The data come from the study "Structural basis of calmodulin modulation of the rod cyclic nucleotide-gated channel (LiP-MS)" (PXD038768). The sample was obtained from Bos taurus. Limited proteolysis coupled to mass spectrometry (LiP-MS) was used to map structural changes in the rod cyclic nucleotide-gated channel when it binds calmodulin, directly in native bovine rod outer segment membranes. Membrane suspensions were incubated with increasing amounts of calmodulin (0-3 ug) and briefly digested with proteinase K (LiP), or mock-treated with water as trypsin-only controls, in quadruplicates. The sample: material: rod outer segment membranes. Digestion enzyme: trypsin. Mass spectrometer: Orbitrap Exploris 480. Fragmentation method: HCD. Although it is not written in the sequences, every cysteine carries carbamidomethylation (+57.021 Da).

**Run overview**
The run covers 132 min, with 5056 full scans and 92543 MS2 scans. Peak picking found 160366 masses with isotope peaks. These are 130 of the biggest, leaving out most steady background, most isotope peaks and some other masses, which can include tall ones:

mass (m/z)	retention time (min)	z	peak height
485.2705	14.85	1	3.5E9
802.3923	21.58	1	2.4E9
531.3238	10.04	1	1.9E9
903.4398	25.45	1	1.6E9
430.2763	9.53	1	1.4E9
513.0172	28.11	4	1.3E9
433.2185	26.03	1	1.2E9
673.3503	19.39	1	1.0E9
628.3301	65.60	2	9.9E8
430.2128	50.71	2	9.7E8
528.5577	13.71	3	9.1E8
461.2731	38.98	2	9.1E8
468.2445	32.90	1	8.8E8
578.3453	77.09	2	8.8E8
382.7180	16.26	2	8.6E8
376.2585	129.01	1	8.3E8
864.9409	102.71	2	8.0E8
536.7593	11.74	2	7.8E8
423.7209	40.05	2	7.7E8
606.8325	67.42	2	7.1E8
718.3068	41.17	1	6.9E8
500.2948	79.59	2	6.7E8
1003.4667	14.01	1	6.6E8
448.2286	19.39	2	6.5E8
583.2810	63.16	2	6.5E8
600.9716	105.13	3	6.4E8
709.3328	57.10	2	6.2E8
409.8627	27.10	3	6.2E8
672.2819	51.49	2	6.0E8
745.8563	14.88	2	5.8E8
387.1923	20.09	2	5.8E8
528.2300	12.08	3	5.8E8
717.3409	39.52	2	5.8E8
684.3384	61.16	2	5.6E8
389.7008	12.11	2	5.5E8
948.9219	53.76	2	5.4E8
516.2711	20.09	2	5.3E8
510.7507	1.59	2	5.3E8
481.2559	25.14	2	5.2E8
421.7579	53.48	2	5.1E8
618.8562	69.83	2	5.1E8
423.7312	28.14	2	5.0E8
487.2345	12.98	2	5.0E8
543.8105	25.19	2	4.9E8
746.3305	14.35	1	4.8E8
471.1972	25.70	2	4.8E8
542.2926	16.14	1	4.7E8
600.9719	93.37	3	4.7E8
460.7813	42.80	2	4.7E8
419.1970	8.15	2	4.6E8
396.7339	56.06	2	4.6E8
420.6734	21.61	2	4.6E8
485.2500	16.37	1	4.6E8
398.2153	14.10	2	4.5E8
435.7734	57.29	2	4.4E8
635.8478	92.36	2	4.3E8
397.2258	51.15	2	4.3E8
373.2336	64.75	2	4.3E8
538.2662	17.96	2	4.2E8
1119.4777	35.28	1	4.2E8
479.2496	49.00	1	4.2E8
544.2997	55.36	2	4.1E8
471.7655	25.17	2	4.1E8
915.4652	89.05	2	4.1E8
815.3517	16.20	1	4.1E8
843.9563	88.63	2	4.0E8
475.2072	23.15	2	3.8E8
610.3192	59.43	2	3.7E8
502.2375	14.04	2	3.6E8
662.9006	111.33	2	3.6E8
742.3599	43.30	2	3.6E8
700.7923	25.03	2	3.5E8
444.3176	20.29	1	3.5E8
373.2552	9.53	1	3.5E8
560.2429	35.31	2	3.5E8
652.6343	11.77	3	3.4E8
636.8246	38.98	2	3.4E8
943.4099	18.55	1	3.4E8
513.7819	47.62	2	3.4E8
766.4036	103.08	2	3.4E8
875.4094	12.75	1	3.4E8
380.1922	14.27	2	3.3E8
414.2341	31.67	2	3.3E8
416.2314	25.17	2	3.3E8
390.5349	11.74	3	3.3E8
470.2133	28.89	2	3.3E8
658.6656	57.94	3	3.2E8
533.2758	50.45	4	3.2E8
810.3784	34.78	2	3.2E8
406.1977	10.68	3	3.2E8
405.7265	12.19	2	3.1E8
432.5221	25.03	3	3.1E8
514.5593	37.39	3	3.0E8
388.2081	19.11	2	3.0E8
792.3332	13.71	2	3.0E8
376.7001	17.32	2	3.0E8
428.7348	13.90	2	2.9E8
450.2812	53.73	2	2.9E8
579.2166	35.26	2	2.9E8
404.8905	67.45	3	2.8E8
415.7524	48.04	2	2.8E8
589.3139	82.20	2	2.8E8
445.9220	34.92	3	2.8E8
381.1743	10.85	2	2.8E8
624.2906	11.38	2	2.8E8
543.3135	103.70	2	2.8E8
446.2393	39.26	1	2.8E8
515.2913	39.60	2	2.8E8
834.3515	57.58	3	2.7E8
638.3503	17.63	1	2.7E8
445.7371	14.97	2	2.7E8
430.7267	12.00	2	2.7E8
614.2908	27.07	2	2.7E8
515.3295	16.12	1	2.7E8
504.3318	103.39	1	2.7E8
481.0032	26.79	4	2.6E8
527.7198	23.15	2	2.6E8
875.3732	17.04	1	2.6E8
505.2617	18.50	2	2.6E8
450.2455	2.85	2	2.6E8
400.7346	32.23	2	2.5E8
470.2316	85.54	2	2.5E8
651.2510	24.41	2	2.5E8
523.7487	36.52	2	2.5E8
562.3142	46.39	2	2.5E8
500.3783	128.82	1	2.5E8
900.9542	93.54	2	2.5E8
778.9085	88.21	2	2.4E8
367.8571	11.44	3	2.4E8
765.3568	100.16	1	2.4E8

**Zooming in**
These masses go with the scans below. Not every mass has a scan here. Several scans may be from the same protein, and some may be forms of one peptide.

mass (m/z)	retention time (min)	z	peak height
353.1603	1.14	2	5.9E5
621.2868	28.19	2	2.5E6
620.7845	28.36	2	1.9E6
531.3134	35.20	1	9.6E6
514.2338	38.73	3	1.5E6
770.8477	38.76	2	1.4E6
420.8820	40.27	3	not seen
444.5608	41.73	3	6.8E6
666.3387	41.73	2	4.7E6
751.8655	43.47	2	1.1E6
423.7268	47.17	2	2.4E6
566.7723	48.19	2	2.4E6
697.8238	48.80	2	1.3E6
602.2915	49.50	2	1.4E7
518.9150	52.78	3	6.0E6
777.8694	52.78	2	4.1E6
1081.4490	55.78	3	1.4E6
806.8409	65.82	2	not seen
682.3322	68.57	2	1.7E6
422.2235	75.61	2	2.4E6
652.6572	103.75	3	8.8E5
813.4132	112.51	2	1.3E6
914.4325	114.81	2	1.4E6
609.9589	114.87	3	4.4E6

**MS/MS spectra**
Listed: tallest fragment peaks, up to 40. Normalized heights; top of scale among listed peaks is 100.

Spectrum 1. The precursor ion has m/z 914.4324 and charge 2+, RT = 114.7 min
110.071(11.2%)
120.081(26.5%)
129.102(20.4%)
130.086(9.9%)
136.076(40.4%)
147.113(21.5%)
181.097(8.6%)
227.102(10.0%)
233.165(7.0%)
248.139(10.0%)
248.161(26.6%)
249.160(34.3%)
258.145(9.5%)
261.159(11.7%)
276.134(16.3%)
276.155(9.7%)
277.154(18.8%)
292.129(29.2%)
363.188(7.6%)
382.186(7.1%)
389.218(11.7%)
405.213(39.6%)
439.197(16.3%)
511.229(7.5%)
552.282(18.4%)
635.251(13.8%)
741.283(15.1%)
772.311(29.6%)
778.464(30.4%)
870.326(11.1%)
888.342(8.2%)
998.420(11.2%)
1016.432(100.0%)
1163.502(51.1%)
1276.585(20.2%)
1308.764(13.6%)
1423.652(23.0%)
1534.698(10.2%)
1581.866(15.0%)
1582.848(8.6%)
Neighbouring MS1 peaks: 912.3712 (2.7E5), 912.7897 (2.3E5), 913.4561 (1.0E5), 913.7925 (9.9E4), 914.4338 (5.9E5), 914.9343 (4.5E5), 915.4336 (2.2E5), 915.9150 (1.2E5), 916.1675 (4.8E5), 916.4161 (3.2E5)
Top hit: IYQFLFPFHEDDEK
Confidence: 99%
Ions assigned: immonium H (110.071); immonium F (120.081); y1-H2O (129.102); y1-NH3 (130.086); immonium Y (136.076); y1 (147.113); int(FL-CO) (233.165); int(QF-CO) (248.139); a2 (249.160); y2-H2O (258.145); int(FL) (261.159); int(QF) (276.134); y2 (276.155); b2 (277.154); int(YQ) (292.129); int(PFH) (382.186); int(QFL) (389.218); b3 (405.213); int(YQF) (439.197); int(PFHE) (511.229); b4 (552.282); y5 (635.251); int(PFHEDD) (741.283); y6 (772.311); y8-H2O (998.420); y8 (1016.432); y9 (1163.502); y10 (1276.585); y11 (1423.652); b12-H2O (1534.698)

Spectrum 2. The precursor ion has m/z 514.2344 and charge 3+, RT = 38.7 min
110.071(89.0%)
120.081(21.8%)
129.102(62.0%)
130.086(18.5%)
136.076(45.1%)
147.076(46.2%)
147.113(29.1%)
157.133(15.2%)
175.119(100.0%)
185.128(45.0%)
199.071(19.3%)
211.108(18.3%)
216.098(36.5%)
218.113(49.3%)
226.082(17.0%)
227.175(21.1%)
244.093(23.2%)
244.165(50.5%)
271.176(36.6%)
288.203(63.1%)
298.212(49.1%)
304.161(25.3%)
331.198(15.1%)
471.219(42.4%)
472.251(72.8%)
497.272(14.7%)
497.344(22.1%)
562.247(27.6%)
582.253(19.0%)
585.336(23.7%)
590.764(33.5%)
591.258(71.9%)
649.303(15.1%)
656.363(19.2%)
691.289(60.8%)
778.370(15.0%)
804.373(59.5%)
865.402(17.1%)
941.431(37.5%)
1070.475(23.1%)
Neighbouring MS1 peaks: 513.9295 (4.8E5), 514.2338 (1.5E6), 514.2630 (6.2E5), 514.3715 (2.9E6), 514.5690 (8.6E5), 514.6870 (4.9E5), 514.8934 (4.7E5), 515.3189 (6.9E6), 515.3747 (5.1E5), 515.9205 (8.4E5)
Top hit: NEVQEHLEEEER
Confidence: 99%
Ions assigned: immonium H (110.071); y1 (175.119); a2 (216.098); b2-H2O (226.082); b2 (244.093); y2 (304.161); b4 (471.219); y4 (562.247); b5-H2O (582.253); y9-H2O^2 (590.764); y9-NH3^2 (591.258); y10^2 (649.303); y5 (691.289); y6 (804.373); y7 (941.431); y8 (1070.475)

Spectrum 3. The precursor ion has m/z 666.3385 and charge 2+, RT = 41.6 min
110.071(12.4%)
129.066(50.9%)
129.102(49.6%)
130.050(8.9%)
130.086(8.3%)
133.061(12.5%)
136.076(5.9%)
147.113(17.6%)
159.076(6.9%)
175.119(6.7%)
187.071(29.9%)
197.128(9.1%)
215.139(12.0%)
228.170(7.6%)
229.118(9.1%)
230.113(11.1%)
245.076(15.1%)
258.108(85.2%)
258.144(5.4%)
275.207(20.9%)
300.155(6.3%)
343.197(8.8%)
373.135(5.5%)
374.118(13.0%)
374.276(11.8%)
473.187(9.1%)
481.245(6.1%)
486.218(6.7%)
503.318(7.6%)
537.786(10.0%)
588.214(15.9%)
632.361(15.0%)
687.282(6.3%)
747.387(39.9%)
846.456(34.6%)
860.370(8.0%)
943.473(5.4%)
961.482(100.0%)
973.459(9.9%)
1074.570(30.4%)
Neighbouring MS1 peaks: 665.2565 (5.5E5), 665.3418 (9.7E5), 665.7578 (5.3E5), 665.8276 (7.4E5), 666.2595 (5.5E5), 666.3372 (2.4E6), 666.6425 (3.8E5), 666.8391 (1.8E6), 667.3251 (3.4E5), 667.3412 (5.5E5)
Top hit: AGEIDVDEEVKK
Confidence: 99%
Ions assigned: b2 (129.066); y1-H2O (129.102); y1-NH3 (130.086); y1 (147.113); int(GE-CO) (159.076); int(GE) (187.071); int(VK) (228.170); int(ID) (229.118); a3 (230.113); int(DE) (245.076); b3 (258.108); y2 (275.207); int(GEI) (300.155); int(DEE) (374.118); y3 (374.276); int(VDEE) (473.187); y8^2 (481.245); b5 (486.218); y4 (503.318); y9^2 (537.786); y5 (632.361); y6 (747.387); y7 (846.456); y8-H2O (943.473); y8 (961.482); y9 (1074.570)

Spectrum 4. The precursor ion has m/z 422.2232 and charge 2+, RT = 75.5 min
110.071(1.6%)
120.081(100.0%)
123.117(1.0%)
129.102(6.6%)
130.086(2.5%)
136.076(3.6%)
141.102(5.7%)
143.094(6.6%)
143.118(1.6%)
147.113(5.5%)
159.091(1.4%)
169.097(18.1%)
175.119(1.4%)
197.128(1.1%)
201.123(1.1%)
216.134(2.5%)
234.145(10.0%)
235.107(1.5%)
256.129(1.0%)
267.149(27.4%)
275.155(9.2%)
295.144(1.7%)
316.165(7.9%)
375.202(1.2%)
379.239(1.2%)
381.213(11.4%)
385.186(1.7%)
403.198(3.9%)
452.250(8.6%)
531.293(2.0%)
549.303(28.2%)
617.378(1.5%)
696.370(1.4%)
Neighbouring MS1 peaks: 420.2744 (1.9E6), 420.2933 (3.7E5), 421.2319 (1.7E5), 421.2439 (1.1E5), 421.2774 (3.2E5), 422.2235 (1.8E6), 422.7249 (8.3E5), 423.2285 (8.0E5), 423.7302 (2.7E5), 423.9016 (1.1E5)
Top hit: FFPAFSK
Confidence: 99%
Ions assigned: immonium F (120.081); y1-H2O (129.102); y1-NH3 (130.086); int(PA-CO) (141.102); y1 (147.113); int(PA) (169.097); y2-H2O (216.134); y2 (234.145); int(FS) (235.107); a2 (267.149); y5^2 (275.155); b2 (295.144); int(FPA) (316.165); y3 (381.213); int(PAFS) (403.198); y4 (452.250); y5-H2O (531.293); y5 (549.303); y6 (696.370)

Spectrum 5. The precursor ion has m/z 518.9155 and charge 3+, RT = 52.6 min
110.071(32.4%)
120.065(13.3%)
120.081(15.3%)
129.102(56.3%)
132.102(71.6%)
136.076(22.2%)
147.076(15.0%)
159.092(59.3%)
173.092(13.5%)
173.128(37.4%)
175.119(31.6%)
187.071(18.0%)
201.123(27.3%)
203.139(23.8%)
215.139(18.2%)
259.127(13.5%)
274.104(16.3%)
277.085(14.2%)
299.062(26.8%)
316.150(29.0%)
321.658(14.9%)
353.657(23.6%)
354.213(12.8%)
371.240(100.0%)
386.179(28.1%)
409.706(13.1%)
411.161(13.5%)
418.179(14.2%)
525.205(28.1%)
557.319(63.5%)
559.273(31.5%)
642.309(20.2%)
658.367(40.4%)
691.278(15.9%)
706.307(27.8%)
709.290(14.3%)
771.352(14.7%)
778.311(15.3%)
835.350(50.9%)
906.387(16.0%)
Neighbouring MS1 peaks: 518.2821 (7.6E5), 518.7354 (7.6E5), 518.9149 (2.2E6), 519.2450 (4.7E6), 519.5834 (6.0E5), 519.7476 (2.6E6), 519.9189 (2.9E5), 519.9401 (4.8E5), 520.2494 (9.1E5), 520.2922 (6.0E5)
Top hit: DSAHGGPSSTTWPVR
Confidence: 99%
Ions assigned: immonium H (110.071); immonium W (159.092); y1 (175.119); b3 (274.104); y3-NH3 (354.213); y3 (371.240); b4 (411.161); b6 (525.205); y4 (557.319); y5 (658.367); b8-H2O (691.278); b8 (709.290); b9-H2O (778.311)

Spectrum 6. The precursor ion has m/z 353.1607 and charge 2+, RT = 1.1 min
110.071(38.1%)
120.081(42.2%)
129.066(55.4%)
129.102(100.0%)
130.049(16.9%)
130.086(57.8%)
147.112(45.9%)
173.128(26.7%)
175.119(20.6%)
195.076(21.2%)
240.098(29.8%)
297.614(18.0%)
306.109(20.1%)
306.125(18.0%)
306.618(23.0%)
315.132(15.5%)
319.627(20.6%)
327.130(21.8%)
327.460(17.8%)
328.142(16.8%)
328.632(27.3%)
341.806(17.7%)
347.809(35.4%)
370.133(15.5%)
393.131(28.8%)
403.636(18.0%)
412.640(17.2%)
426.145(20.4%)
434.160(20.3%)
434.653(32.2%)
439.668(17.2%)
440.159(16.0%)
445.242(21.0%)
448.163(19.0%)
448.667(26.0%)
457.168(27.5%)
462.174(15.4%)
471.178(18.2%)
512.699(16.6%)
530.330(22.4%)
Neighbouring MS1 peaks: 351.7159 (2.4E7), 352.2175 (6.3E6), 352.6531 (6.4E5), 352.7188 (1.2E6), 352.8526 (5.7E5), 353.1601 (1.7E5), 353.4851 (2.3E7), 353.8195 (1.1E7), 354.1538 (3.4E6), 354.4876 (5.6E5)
Top hit: not identified

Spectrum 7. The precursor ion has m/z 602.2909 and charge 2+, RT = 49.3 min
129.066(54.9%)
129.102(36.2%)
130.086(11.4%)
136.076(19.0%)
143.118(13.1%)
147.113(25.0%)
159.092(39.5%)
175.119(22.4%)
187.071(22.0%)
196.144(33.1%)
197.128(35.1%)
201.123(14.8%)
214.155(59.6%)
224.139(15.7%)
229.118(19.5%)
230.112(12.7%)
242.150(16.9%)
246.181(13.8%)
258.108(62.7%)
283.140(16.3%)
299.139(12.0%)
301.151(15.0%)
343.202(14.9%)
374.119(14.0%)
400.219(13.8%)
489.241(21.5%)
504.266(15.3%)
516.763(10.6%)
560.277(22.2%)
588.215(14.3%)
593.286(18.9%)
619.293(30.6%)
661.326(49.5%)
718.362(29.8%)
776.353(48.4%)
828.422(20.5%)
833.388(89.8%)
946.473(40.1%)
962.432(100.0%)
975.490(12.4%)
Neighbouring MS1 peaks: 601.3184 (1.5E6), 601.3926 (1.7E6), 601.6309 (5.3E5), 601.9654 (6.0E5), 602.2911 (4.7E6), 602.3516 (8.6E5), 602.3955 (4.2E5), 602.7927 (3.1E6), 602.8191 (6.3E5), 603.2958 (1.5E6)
Against scan 3, the neutral mass is about 128.10 Da lighter. The peaks in common include that scan's b2, b3 and y1. Moved by the same mass: that scan's y3 to 246.181 (y2 here), y5 to 504.266 (y4 here), y6 to 619.293 (y5 here), y7 to 718.362 (y6 here), y8 to 833.388 (y7 here).
Top hit: AGEIDVDEEVK
Confidence: 99%
Ions assigned: b2 (129.066); y1-H2O (129.102); y1-NH3 (130.086); y1 (147.113); a3 (230.112); y2 (246.181); b3 (258.108); int(DEE) (374.119); y4 (504.266); p-H2O^2 (593.286); y5 (619.293); y6 (718.362); y7 (833.388); y8 (946.473)

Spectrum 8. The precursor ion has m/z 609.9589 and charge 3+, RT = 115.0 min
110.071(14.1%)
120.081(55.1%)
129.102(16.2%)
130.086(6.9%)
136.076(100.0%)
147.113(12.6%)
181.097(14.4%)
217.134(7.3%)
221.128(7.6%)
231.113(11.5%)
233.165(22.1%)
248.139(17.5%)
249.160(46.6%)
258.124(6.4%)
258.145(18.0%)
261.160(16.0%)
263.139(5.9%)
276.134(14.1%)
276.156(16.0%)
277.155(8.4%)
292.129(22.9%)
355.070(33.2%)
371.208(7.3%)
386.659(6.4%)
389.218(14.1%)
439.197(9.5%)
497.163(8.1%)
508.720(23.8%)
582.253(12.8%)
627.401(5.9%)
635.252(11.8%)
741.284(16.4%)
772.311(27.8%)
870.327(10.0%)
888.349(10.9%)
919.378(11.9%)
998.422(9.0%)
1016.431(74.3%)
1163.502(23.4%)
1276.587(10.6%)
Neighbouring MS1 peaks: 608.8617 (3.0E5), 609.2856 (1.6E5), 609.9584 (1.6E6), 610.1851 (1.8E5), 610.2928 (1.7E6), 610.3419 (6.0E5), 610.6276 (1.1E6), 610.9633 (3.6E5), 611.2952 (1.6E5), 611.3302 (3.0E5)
Same neutral mass as scan 1, at another charge and at about the same time. Recurring here: that scan's b2, y1, y2, y5, y6, y8, y9 and y10.
Top hit: IYQFLFPFHEDDEK
Confidence: 99%
Ions assigned: immonium H (110.071); immonium F (120.081); y1-H2O (129.102); y1-NH3 (130.086); immonium Y (136.076); y1 (147.113); int(FL-CO) (233.165); int(QF-CO) (248.139); a2 (249.160); y2-H2O (258.145); int(FL) (261.160); int(QF) (276.134); y2 (276.156); b2 (277.155); int(YQ) (292.129); y6^2 (386.659); int(QFL) (389.218); int(YQF) (439.197); int(HEDD) (497.163); y8^2 (508.720); y9^2 (582.253); y5 (635.252); int(PFHEDD) (741.284); y6 (772.311); y7 (919.378); y8-H2O (998.422); y8 (1016.431); y9 (1163.502); y10 (1276.587)

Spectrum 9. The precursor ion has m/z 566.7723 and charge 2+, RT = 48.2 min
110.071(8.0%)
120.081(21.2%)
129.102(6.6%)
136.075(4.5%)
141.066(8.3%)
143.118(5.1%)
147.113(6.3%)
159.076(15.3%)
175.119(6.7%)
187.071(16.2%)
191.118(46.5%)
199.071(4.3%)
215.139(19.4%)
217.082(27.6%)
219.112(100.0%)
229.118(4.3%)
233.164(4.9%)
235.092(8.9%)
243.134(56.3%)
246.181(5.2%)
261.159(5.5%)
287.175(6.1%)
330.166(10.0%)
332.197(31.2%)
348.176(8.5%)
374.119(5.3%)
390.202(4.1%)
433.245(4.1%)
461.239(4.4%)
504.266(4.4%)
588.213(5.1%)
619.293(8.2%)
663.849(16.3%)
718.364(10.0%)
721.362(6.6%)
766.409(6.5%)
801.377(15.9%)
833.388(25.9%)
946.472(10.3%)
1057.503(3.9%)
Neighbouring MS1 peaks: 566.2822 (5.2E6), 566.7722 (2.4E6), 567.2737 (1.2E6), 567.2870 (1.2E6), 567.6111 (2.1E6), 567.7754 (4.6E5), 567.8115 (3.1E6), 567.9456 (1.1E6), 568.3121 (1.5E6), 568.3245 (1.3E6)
Compared with scan 7, the neutral mass is about 71.04 Da lighter. Recurring here: scan 7's y1, y2, y4, y5, y6, y7 and y8. Moved by the same mass: scan 7's b3 to 187.071 (b2 here).
Top hit: GEIDVDEEVK
Confidence: 99%
Ions assigned: y1-H2O (129.102); y1 (147.113); a2 (159.076); b2 (187.071); y2 (246.181); y4 (504.266); y5 (619.293); y6 (718.364); y7 (833.388); y8 (946.472); y9-H2O (1057.503)

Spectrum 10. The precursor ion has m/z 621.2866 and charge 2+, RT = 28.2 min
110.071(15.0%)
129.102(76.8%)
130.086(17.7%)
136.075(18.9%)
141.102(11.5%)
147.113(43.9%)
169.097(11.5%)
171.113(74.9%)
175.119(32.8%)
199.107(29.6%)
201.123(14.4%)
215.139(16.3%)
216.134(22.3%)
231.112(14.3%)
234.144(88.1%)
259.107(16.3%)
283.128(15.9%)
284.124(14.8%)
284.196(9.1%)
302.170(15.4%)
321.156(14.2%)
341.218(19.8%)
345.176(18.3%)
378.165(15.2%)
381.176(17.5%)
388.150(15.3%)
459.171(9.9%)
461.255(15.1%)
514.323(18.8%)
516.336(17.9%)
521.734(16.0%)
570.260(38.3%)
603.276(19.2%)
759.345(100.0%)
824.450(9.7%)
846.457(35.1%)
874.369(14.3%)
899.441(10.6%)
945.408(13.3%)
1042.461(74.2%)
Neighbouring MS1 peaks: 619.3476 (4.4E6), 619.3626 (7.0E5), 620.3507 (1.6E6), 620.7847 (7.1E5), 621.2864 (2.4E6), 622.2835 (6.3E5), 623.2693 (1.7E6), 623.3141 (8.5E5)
Top hit: TPPADPTCPER picked at isotope +1
Confidence: 99%
Ions assigned: a2 (171.113); y1 (175.119); b2 (199.107); int(PAD) (284.124); int(PPAD) (381.176); y9^2 (521.734); y10^2 (570.260); y6 (759.345); y7 (874.369); y8 (945.408); y9 (1042.461)

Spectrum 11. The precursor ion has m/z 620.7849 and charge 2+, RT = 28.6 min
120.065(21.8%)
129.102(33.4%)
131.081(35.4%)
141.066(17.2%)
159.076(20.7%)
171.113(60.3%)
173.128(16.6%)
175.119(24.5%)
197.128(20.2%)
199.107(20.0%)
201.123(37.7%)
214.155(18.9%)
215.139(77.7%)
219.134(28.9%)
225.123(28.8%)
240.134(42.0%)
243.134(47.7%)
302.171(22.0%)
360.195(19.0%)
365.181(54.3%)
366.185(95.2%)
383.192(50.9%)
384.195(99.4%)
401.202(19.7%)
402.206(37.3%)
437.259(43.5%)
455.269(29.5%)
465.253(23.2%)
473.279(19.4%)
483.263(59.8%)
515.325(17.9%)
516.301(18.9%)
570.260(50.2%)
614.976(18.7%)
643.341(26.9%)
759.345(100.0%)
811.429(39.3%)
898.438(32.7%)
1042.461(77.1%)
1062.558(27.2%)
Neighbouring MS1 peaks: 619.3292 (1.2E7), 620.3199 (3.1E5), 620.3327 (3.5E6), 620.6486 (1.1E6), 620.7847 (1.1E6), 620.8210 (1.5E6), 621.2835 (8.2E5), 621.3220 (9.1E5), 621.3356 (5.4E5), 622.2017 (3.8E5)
Top hit: TPPADPTCPER
Confidence: 75%
Ions assigned: a2 (171.113); y1 (175.119); b2 (199.107); y10^2 (570.260); y6 (759.345); y9 (1042.461)

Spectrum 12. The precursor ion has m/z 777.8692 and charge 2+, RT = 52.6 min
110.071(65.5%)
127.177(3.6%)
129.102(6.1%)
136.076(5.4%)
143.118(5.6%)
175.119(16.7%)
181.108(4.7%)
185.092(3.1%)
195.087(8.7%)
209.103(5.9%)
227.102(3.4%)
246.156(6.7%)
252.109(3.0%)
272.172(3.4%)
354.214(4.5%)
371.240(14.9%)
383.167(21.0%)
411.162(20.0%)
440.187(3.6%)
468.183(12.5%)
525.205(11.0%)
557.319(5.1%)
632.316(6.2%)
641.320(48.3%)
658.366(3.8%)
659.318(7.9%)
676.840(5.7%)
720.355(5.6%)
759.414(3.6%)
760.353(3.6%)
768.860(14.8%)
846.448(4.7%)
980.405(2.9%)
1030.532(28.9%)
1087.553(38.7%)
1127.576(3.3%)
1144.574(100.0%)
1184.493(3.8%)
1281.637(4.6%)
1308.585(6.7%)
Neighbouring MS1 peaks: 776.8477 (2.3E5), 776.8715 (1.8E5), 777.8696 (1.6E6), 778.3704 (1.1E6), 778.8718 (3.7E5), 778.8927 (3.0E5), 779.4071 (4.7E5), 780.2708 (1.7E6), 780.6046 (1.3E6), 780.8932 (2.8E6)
Same neutral mass as scan 5, in a different charge state and at about the same time. Recurring here: that scan's b4, b6, y1, y3, y4 and y5.
Top hit: DSAHGGPSSTTWPVR
Confidence: 99%
Ions assigned: immonium H (110.071); y1 (175.119); int(AH-CO) (181.108); int(PS) (185.092); int(HG) (195.087); int(AH) (209.103); int(HGG) (252.109); y3-NH3 (354.214); y3 (371.240); a4 (383.167); b4 (411.162); b10-H2O^2 (440.187); b5 (468.183); b6 (525.205); y4 (557.319); y12-H2O^2 (632.316); y12^2 (641.320); y5 (658.366); y13^2 (676.840); y14^2 (720.355); y6 (759.414); p-H2O^2 (768.860); y7 (846.448); b11-H2O (980.405); y9 (1030.532); y10 (1087.553); y11 (1144.574); b12 (1184.493); y12 (1281.637)

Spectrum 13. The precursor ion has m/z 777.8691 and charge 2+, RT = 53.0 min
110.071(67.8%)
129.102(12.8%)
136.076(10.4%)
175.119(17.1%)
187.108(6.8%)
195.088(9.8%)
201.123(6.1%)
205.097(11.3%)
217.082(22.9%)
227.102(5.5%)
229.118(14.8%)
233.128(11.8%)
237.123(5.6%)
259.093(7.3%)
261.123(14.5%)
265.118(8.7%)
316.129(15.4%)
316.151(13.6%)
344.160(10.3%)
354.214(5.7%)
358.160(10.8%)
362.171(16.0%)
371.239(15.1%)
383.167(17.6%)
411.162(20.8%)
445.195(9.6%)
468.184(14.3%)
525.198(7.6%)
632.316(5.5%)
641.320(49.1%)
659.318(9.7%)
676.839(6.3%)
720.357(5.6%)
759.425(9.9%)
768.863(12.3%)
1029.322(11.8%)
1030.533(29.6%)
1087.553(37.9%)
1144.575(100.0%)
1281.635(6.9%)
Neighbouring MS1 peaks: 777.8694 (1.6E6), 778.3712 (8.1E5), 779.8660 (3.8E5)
The same precursor as scan 12 and at about the same time. Shared peaks include that scan's y3, y9, y10, y11, y12, y12^2, y13^2 and y14^2.
Top hit: DSAHGGPSSTTWPVR
Confidence: 99%
Ions assigned: immonium H (110.071); y1 (175.119); int(HG) (195.088); y3-NH3 (354.214); y3 (371.239); a4 (383.167); b4 (411.162); b5 (468.184); y12-H2O^2 (632.316); y12^2 (641.320); y13^2 (676.839); y14^2 (720.357); p-H2O^2 (768.863); y9 (1030.533); y10 (1087.553); y11 (1144.575); y12 (1281.635)

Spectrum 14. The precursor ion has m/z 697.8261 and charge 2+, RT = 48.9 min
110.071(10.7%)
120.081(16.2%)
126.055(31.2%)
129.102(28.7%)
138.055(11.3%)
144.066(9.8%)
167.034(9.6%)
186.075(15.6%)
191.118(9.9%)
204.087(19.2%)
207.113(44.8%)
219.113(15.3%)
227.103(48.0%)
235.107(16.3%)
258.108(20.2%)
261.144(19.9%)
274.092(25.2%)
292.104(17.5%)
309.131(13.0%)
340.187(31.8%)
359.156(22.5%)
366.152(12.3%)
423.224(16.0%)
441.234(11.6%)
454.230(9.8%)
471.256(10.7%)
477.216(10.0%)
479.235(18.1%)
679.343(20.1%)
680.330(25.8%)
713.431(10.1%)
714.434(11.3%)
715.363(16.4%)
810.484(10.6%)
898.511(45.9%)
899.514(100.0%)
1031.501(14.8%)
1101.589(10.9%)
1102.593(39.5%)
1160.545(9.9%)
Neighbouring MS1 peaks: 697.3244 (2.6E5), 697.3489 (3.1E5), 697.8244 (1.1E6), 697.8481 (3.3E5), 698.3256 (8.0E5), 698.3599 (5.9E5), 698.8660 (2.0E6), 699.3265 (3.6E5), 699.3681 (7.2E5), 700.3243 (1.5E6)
Top hit: SFEGAEEEAVQAK
Confidence: 60%
Ions assigned: immonium F (120.081); y1-H2O (129.102); a2 (207.113); b2 (235.107); y9-NH3^2 (479.235); y10 (1031.501); y11 (1160.545)

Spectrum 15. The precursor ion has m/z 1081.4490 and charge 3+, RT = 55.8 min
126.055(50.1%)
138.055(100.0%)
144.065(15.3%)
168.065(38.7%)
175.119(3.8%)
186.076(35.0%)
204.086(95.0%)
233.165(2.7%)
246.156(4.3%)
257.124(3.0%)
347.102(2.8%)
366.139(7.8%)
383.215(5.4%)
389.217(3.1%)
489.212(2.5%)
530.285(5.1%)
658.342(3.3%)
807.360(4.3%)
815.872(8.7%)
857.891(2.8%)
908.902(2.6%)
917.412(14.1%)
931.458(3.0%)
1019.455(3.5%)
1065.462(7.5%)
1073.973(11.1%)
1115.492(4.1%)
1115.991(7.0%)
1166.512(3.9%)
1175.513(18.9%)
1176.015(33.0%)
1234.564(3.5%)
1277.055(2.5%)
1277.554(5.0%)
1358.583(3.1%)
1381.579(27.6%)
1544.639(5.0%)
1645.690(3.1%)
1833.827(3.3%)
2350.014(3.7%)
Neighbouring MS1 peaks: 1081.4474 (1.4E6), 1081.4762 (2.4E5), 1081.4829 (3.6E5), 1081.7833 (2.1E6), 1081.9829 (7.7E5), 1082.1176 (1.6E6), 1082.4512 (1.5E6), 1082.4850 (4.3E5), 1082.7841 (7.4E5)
Top hit: GLCGEPGQN(HexNAc3Hex3)SSECLQFHAR
Confidence: 90%
Ions assigned: HexNAc fragment oxonium (138.055); HexNAc fragment oxonium (144.065); HexNAc-2H2O oxonium (168.065); y1 (175.119); HexNAc-H2O oxonium (186.076); HexNAc oxonium (204.086); y2 (246.156); int(CGE) (347.102); HexHexNAc oxonium (366.139); y3 (383.215); int(LQF) (389.217); y4 (530.285); y5 (658.342); y14-NH3^2 (807.360); y14^2 (815.872); y16^2 (908.902); y7 (931.458); Y0^2 (1073.973); Y1^2 (1175.513); Y1^2 iso1 (1176.015); y10 (1234.564); Y2^2 (1277.055); Y2^2 iso1 (1277.554); Y1 (2350.014)

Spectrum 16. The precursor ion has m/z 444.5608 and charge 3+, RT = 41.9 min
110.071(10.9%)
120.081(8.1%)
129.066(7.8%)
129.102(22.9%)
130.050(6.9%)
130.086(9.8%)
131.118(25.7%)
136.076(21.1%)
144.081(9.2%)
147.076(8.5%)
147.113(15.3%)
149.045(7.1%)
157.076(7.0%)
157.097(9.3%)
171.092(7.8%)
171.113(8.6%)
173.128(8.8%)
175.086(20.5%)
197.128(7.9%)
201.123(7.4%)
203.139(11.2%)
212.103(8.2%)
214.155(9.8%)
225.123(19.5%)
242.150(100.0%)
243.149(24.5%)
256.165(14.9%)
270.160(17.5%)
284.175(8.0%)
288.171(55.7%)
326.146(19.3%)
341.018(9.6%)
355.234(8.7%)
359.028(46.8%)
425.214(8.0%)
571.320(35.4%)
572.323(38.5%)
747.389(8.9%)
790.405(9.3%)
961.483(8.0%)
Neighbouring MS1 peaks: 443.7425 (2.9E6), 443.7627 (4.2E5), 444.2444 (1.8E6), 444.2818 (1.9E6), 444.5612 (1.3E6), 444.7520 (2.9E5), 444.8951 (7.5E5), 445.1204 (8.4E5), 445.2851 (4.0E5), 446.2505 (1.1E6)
Same neutral mass as scan 3, at another charge and at about the same time. The peaks in common include scan 3's b2, y1, y6 and y8.
Top hit: AGEIDVDEEVKK
Confidence: 90%
Ions assigned: b2 (129.066); y1-H2O (129.102); y1-NH3 (130.086); y1 (147.113); y6 (747.389); y8 (961.483)

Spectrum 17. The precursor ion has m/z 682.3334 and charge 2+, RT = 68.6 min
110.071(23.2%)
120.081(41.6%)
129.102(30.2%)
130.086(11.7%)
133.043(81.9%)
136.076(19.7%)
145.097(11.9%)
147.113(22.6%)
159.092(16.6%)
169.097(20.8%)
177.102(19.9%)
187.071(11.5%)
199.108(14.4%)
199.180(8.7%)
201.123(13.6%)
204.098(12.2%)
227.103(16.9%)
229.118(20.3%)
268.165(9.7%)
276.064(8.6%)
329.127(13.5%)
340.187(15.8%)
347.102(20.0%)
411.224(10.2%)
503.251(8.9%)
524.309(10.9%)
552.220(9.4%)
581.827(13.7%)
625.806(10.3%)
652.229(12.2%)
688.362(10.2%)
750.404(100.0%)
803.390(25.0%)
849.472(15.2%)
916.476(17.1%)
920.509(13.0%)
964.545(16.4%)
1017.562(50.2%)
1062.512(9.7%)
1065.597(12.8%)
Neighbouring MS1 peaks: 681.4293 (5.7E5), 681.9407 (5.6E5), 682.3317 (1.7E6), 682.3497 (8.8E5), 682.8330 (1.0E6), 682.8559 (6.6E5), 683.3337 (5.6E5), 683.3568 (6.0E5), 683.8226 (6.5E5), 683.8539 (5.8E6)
Top hit: ADCPAVPELYTK
Confidence: 99%
Ions assigned: y1-H2O (129.102); y1-NH3 (130.086); immonium C(cam) (133.043); immonium Y (136.076); y1 (147.113); b2 (187.071); int(PAV) (268.165); int(CPA) (329.127); int(PEL) (340.187); b3 (347.102); y3 (411.224); int(PELY) (503.251); y4 (524.309); y6 (750.404); y7 (849.472); y8 (920.509); y9 (1017.562)

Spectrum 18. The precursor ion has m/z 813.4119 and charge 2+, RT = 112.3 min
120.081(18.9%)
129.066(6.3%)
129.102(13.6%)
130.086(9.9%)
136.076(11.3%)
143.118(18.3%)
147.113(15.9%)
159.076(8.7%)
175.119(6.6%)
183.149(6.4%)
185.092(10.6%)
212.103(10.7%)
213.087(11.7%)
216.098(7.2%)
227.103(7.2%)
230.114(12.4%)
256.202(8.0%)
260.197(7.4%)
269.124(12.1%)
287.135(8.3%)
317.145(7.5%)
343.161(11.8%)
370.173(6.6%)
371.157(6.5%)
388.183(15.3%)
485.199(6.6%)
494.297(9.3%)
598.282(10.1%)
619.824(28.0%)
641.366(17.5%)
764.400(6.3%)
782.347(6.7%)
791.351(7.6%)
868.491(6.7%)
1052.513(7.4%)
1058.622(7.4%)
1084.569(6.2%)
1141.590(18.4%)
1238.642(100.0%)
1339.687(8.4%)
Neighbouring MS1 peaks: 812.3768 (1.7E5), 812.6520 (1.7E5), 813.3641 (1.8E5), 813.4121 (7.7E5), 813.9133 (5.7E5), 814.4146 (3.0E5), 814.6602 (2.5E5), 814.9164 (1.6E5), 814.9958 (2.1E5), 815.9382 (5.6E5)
Top hit: ASQTPGSENIFSFIK
Confidence: 99%
Ions assigned: immonium F (120.081); y1-H2O (129.102); y1-NH3 (130.086); y1 (147.113); b2 (159.076); int(QT-H2O) (212.103); int(SQ) (216.098); int(QT) (230.114); y2 (260.197); b3-H2O (269.124); b3 (287.135); int(SQT) (317.145); int(TPGS) (343.161); b4-H2O (370.173); b4-NH3 (371.157); b4 (388.183); int(PGSEN) (485.199); y4 (494.297); int(PGSENI) (598.282); y11^2 (619.824); y5 (641.366); y7 (868.491); y9 (1084.569); y10 (1141.590); y11 (1238.642); y12 (1339.687)

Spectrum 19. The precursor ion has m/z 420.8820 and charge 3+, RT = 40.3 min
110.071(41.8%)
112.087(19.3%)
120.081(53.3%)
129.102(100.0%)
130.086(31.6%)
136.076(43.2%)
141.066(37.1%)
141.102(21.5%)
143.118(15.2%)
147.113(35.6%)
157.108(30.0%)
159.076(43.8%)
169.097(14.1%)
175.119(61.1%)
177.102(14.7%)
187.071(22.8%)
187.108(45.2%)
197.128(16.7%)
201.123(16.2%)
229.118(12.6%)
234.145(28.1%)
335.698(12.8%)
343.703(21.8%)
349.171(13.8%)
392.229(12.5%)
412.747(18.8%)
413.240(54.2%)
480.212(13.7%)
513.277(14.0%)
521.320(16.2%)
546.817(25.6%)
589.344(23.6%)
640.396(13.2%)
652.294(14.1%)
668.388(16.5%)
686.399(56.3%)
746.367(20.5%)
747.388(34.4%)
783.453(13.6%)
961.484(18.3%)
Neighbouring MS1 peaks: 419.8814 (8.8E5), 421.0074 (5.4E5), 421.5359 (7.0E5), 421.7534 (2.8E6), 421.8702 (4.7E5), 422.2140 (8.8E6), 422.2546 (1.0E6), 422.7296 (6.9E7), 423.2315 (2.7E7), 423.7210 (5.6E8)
Relative to scan 16, this peptide measures about 71.04 Da lighter. Shared peaks include scan 16's y1, y6 and y8.
Top hit: GEIDVDEEVKK
Confidence: 85%
Ions assigned: y1-H2O (129.102); y1-NH3 (130.086); y1 (147.113); a2 (159.076); b2 (187.071); y6 (747.388); y8 (961.484)

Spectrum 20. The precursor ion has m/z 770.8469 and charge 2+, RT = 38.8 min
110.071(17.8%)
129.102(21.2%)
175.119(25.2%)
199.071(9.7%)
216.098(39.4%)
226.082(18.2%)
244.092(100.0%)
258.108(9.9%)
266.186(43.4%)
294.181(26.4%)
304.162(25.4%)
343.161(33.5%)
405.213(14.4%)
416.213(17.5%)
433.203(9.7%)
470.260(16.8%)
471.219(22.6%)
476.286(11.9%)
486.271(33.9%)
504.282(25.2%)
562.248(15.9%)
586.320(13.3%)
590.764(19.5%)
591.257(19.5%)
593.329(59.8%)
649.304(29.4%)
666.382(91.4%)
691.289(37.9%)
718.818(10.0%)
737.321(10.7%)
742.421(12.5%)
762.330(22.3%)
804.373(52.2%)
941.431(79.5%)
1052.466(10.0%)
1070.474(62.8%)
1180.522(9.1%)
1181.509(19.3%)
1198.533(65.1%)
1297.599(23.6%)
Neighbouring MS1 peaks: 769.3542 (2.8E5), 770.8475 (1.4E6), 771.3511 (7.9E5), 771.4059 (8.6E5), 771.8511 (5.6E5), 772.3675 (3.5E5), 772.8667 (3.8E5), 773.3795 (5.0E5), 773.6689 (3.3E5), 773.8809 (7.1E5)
The same neutral mass as scan 2, in a different charge state and at about the same time. Recurring here: that scan's y1, y2, y4, y5, y6, y7, y8 and y10^2.
Top hit: NEVQEHLEEEER
Confidence: 99%
Ions assigned: immonium H (110.071); y1 (175.119); a2 (216.098); b2-H2O (226.082); b2 (244.092); int(QE) (258.108); y2 (304.162); b3 (343.161); y3 (433.203); b4 (471.219); y4 (562.248); y9-H2O^2 (590.764); y9-NH3^2 (591.257); y10^2 (649.304); y5 (691.289); b6 (737.321); p-NH3^2 (762.330); y6 (804.373); y7 (941.431); y8-H2O (1052.466); y8 (1070.474); y9-H2O (1180.522); y9-NH3 (1181.509); y9 (1198.533); y10 (1297.599)

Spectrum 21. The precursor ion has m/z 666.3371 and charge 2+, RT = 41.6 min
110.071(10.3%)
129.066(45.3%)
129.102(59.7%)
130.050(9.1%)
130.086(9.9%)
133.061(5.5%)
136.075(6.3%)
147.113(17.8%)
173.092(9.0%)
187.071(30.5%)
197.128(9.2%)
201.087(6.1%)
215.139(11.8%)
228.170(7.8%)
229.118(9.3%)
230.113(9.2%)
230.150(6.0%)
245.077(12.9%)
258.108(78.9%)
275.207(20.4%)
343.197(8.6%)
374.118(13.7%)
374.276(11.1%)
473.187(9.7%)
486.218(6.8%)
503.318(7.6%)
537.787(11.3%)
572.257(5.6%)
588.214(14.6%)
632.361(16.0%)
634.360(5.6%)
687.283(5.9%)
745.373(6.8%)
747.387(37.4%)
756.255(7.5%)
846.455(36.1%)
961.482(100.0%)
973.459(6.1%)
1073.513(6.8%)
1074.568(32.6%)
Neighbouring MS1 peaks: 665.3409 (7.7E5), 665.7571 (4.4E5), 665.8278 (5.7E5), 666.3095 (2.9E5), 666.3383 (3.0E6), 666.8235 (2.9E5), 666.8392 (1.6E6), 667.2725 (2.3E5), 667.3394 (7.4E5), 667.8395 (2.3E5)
The same neutral mass as scan 16, at another charge and at about the same time. Shared peaks include scan 16's b2, y1, y6 and y8.
Top hit: AGEIDVDEEVKK
Confidence: 99%
Ions assigned: b2 (129.066); y1-H2O (129.102); y1-NH3 (130.086); y1 (147.113); int(GE) (187.071); int(VK) (228.170); int(ID) (229.118); a3 (230.113); int(DE) (245.077); b3 (258.108); y2 (275.207); int(DEE) (374.118); y3 (374.276); int(VDEE) (473.187); b5 (486.218); y4 (503.318); y9^2 (537.787); y5 (632.361); y6 (747.387); y7 (846.455); y8 (961.482); y9 (1074.568)

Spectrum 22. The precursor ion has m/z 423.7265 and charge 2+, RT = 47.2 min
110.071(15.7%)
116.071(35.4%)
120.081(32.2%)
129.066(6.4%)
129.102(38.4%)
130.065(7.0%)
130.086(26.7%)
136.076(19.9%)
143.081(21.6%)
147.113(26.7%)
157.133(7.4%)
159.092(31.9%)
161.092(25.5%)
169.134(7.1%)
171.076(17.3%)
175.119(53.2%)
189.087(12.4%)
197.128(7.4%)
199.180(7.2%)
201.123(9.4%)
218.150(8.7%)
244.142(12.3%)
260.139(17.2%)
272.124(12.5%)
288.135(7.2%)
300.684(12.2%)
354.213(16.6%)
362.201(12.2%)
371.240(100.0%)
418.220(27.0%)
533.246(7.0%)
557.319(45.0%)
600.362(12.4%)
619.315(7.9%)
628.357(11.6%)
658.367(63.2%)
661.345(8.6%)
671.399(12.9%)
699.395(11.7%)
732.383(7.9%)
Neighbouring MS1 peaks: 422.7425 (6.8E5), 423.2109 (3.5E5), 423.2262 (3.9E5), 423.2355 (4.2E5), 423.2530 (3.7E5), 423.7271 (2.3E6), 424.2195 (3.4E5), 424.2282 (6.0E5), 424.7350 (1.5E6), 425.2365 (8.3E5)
Against scan 12, this peptide measures about 708.29 Da lighter. Shared peaks include that scan's y1, y3, y4 and y5.
Top hit: STTWPVR
Confidence: 98%
Ions assigned: immonium W (159.092); a2 (161.092); int(PV-CO) (169.134); b2-H2O (171.076); y1 (175.119); b2 (189.087); int(PV) (197.128); int(TW-CO) (260.139); b3-H2O (272.124); int(TW) (288.135); y3-NH3 (354.213); y3 (371.240); y4 (557.319); y5 (658.367)

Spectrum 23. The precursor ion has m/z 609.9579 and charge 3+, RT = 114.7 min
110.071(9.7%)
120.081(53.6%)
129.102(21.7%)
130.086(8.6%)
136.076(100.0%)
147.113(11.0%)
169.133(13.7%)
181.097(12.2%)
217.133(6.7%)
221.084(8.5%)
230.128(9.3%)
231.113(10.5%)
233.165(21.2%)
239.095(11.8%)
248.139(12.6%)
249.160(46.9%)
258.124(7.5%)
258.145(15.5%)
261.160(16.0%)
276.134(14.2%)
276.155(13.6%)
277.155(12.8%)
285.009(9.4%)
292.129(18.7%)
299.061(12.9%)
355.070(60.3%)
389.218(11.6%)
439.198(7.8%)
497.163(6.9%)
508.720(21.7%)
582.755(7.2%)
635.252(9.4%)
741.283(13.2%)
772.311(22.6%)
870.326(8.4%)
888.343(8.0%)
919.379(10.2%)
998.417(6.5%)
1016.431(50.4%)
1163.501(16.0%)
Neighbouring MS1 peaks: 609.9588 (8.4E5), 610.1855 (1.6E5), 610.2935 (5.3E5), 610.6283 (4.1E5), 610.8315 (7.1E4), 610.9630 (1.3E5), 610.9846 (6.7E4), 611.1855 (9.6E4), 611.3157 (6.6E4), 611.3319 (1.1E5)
The same neutral mass as scan 1, at another charge and at about the same time. Shared peaks include scan 1's b2, y1, y2, y5, y6, y8 and y9.
Top hit: IYQFLFPFHEDDEK
Confidence: 99%
Ions assigned: immonium H (110.071); immonium F (120.081); y1-H2O (129.102); y1-NH3 (130.086); immonium Y (136.076); y1 (147.113); int(FL-CO) (233.165); int(QF-CO) (248.139); a2 (249.160); y2-H2O (258.145); int(FL) (261.160); int(QF) (276.134); y2 (276.155); b2 (277.155); int(YQ) (292.129); int(QFL) (389.218); int(YQF) (439.198); int(HEDD) (497.163); y8^2 (508.720); y5 (635.252); int(PFHEDD) (741.283); y6 (772.311); y7 (919.379); y8-H2O (998.417); y8 (1016.431); y9 (1163.501)

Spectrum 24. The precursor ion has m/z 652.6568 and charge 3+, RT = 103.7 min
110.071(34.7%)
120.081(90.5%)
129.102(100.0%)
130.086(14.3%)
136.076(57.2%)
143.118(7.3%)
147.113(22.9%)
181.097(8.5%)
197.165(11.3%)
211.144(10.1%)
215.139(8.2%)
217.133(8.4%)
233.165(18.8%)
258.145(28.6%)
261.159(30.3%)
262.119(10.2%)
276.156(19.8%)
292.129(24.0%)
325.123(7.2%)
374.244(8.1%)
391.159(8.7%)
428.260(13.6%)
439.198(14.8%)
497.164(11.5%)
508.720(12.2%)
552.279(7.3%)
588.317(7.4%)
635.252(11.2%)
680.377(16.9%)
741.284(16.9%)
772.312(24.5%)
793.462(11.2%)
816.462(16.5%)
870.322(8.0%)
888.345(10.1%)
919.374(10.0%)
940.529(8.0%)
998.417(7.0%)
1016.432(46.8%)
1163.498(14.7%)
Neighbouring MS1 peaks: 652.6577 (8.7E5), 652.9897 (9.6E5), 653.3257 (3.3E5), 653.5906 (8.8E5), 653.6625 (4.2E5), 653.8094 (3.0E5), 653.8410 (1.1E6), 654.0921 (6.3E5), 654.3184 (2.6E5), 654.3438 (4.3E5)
Compared with scan 8, the neutral mass is about 128.09 Da heavier. The peaks in common include scan 8's y1, y2, y5, y6, y7, y8, y8^2 and y9.
Top hit: KIYQFLFPFHEDDEK
Confidence: 99%
Ions assigned: immonium H (110.071); immonium F (120.081); y1-H2O (129.102); y1-NH3 (130.086); immonium Y (136.076); y1 (147.113); int(FL-CO) (233.165); y2-H2O (258.145); int(FL) (261.159); y2 (276.156); int(YQ) (292.129); int(YQF) (439.198); int(HEDD) (497.164); y8^2 (508.720); int(IYQF) (552.279); y5 (635.252); b5 (680.377); int(PFHEDD) (741.284); y6 (772.312); b6 (793.462); y7 (919.374); b7 (940.529); y8-H2O (998.417); y8 (1016.432); y9 (1163.498)

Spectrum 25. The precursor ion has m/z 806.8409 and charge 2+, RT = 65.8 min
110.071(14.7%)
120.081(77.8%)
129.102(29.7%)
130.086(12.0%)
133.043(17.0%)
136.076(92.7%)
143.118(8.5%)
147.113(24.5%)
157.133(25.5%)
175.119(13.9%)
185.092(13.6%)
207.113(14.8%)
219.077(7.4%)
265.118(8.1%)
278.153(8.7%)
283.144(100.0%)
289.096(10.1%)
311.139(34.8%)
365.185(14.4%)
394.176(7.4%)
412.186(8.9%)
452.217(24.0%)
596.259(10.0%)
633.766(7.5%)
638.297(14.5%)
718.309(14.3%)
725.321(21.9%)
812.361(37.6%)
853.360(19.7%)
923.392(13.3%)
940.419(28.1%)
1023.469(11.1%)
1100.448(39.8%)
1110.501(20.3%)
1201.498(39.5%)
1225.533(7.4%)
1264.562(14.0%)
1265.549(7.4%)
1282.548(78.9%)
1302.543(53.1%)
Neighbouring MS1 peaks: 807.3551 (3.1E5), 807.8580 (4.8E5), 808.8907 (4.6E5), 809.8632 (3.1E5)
Top hit: FYTTCQSSWSSMK
Confidence: 99%
Ions assigned: immonium F (120.081); y1-H2O (129.102); y1-NH3 (130.086); immonium C(cam) (133.043); immonium Y (136.076); y1 (147.113); int(YT) (265.118); y2 (278.153); a2 (283.144); int(CQ) (289.096); b2 (311.139); y3 (365.185); b3-H2O (394.176); b3 (412.186); y4 (452.217); y5 (638.297); y7 (812.361); y8-NH3 (923.392); y8 (940.419); y9 (1100.448); y10 (1201.498); y11 (1302.543)

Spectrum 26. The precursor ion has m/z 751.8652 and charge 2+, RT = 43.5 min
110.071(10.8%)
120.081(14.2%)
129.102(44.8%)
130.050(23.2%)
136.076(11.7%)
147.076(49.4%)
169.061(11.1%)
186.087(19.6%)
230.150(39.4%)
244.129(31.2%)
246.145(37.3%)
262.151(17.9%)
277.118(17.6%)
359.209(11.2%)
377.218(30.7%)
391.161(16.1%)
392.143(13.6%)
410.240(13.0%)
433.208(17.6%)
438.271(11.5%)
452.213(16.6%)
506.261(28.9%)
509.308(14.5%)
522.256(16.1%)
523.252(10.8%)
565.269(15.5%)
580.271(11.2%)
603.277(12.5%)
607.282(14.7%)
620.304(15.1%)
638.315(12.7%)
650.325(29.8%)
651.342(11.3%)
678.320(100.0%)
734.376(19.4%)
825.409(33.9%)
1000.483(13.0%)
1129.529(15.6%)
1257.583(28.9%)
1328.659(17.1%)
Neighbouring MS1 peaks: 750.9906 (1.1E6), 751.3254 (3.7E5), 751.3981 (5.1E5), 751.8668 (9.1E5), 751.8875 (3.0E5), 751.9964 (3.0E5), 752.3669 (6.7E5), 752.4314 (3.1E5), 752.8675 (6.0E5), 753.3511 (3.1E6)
Top hit: RTDYAAPPQEAGVQ
Confidence: 90%
Ions assigned: y1-NH3 (130.050); immonium Y (136.076); y1 (147.076); y2 (246.145); int(PPQE) (452.213); int(PPQEA) (523.252); b10^2 (565.269); int(PPQEAG) (580.271); b5 (607.282); a6 (650.325); b6 (678.320); y8 (825.409); b9 (1000.483); b10 (1129.529); b12 (1257.583)

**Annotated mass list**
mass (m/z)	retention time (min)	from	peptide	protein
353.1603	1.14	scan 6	no label	-
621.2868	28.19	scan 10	TPPADPTCPER picked at isotope +1	C29H11orf98
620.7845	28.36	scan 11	TPPADPTCPER (uncertain)	C29H11orf98, if the peptide is right
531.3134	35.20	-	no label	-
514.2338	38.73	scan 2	NEVQEHLEEEER	CLUL1
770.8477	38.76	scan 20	NEVQEHLEEEER	CLUL1
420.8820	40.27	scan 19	GEIDVDEEVKK	CLUL1
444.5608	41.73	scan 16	AGEIDVDEEVKK	CLUL1
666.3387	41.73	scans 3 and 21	AGEIDVDEEVKK	CLUL1
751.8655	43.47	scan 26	RTDYAAPPQEAGVQ	C29H11orf98
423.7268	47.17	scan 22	STTWPVR	CLUL1
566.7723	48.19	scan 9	GEIDVDEEVK	CLUL1
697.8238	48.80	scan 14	SFEGAEEEAVQAK (uncertain)	C29H11orf98, if the peptide is right
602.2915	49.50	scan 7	AGEIDVDEEVK	CLUL1
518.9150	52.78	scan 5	DSAHGGPSSTTWPVR	CLUL1
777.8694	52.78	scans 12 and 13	DSAHGGPSSTTWPVR	CLUL1
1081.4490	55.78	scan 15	GLCGEPGQN(HexNAc3Hex3)SSECLQFHAR	CLUL1
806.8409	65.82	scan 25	FYTTCQSSWSSMK	CLUL1
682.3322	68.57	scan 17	ADCPAVPELYTK	CLUL1
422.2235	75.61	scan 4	FFPAFSK	CLUL1
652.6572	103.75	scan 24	KIYQFLFPFHEDDEK	CLUL1
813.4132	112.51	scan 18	ASQTPGSENIFSFIK	CLUL1
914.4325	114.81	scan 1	IYQFLFPFHEDDEK	CLUL1
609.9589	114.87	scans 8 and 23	IYQFLFPFHEDDEK	CLUL1

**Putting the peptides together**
- Scans 1, 2, 3, 4, 5, 7, 8, 9, 12, 13, 15, 16, 17, 18, 19, 20, 21, 22, 23, 24 and 25: 14 peptides of Clusterin-like protein 1 (CLUL1, Q3ZRW9). These scans cover residues 40-51, 92-103, 127-139, 148-162, 228-234, 286-300, 303-321, 331-342 and 389-403 of its 465 residues.
- Scans 10 and 26: 2 peptides of Chromosome 29 C11orf98 homolog (C29H11orf98, F6QC40). These scans cover residues 303-316 and 331-341 of its 356 residues. Scans 11 and 14 may belong here too.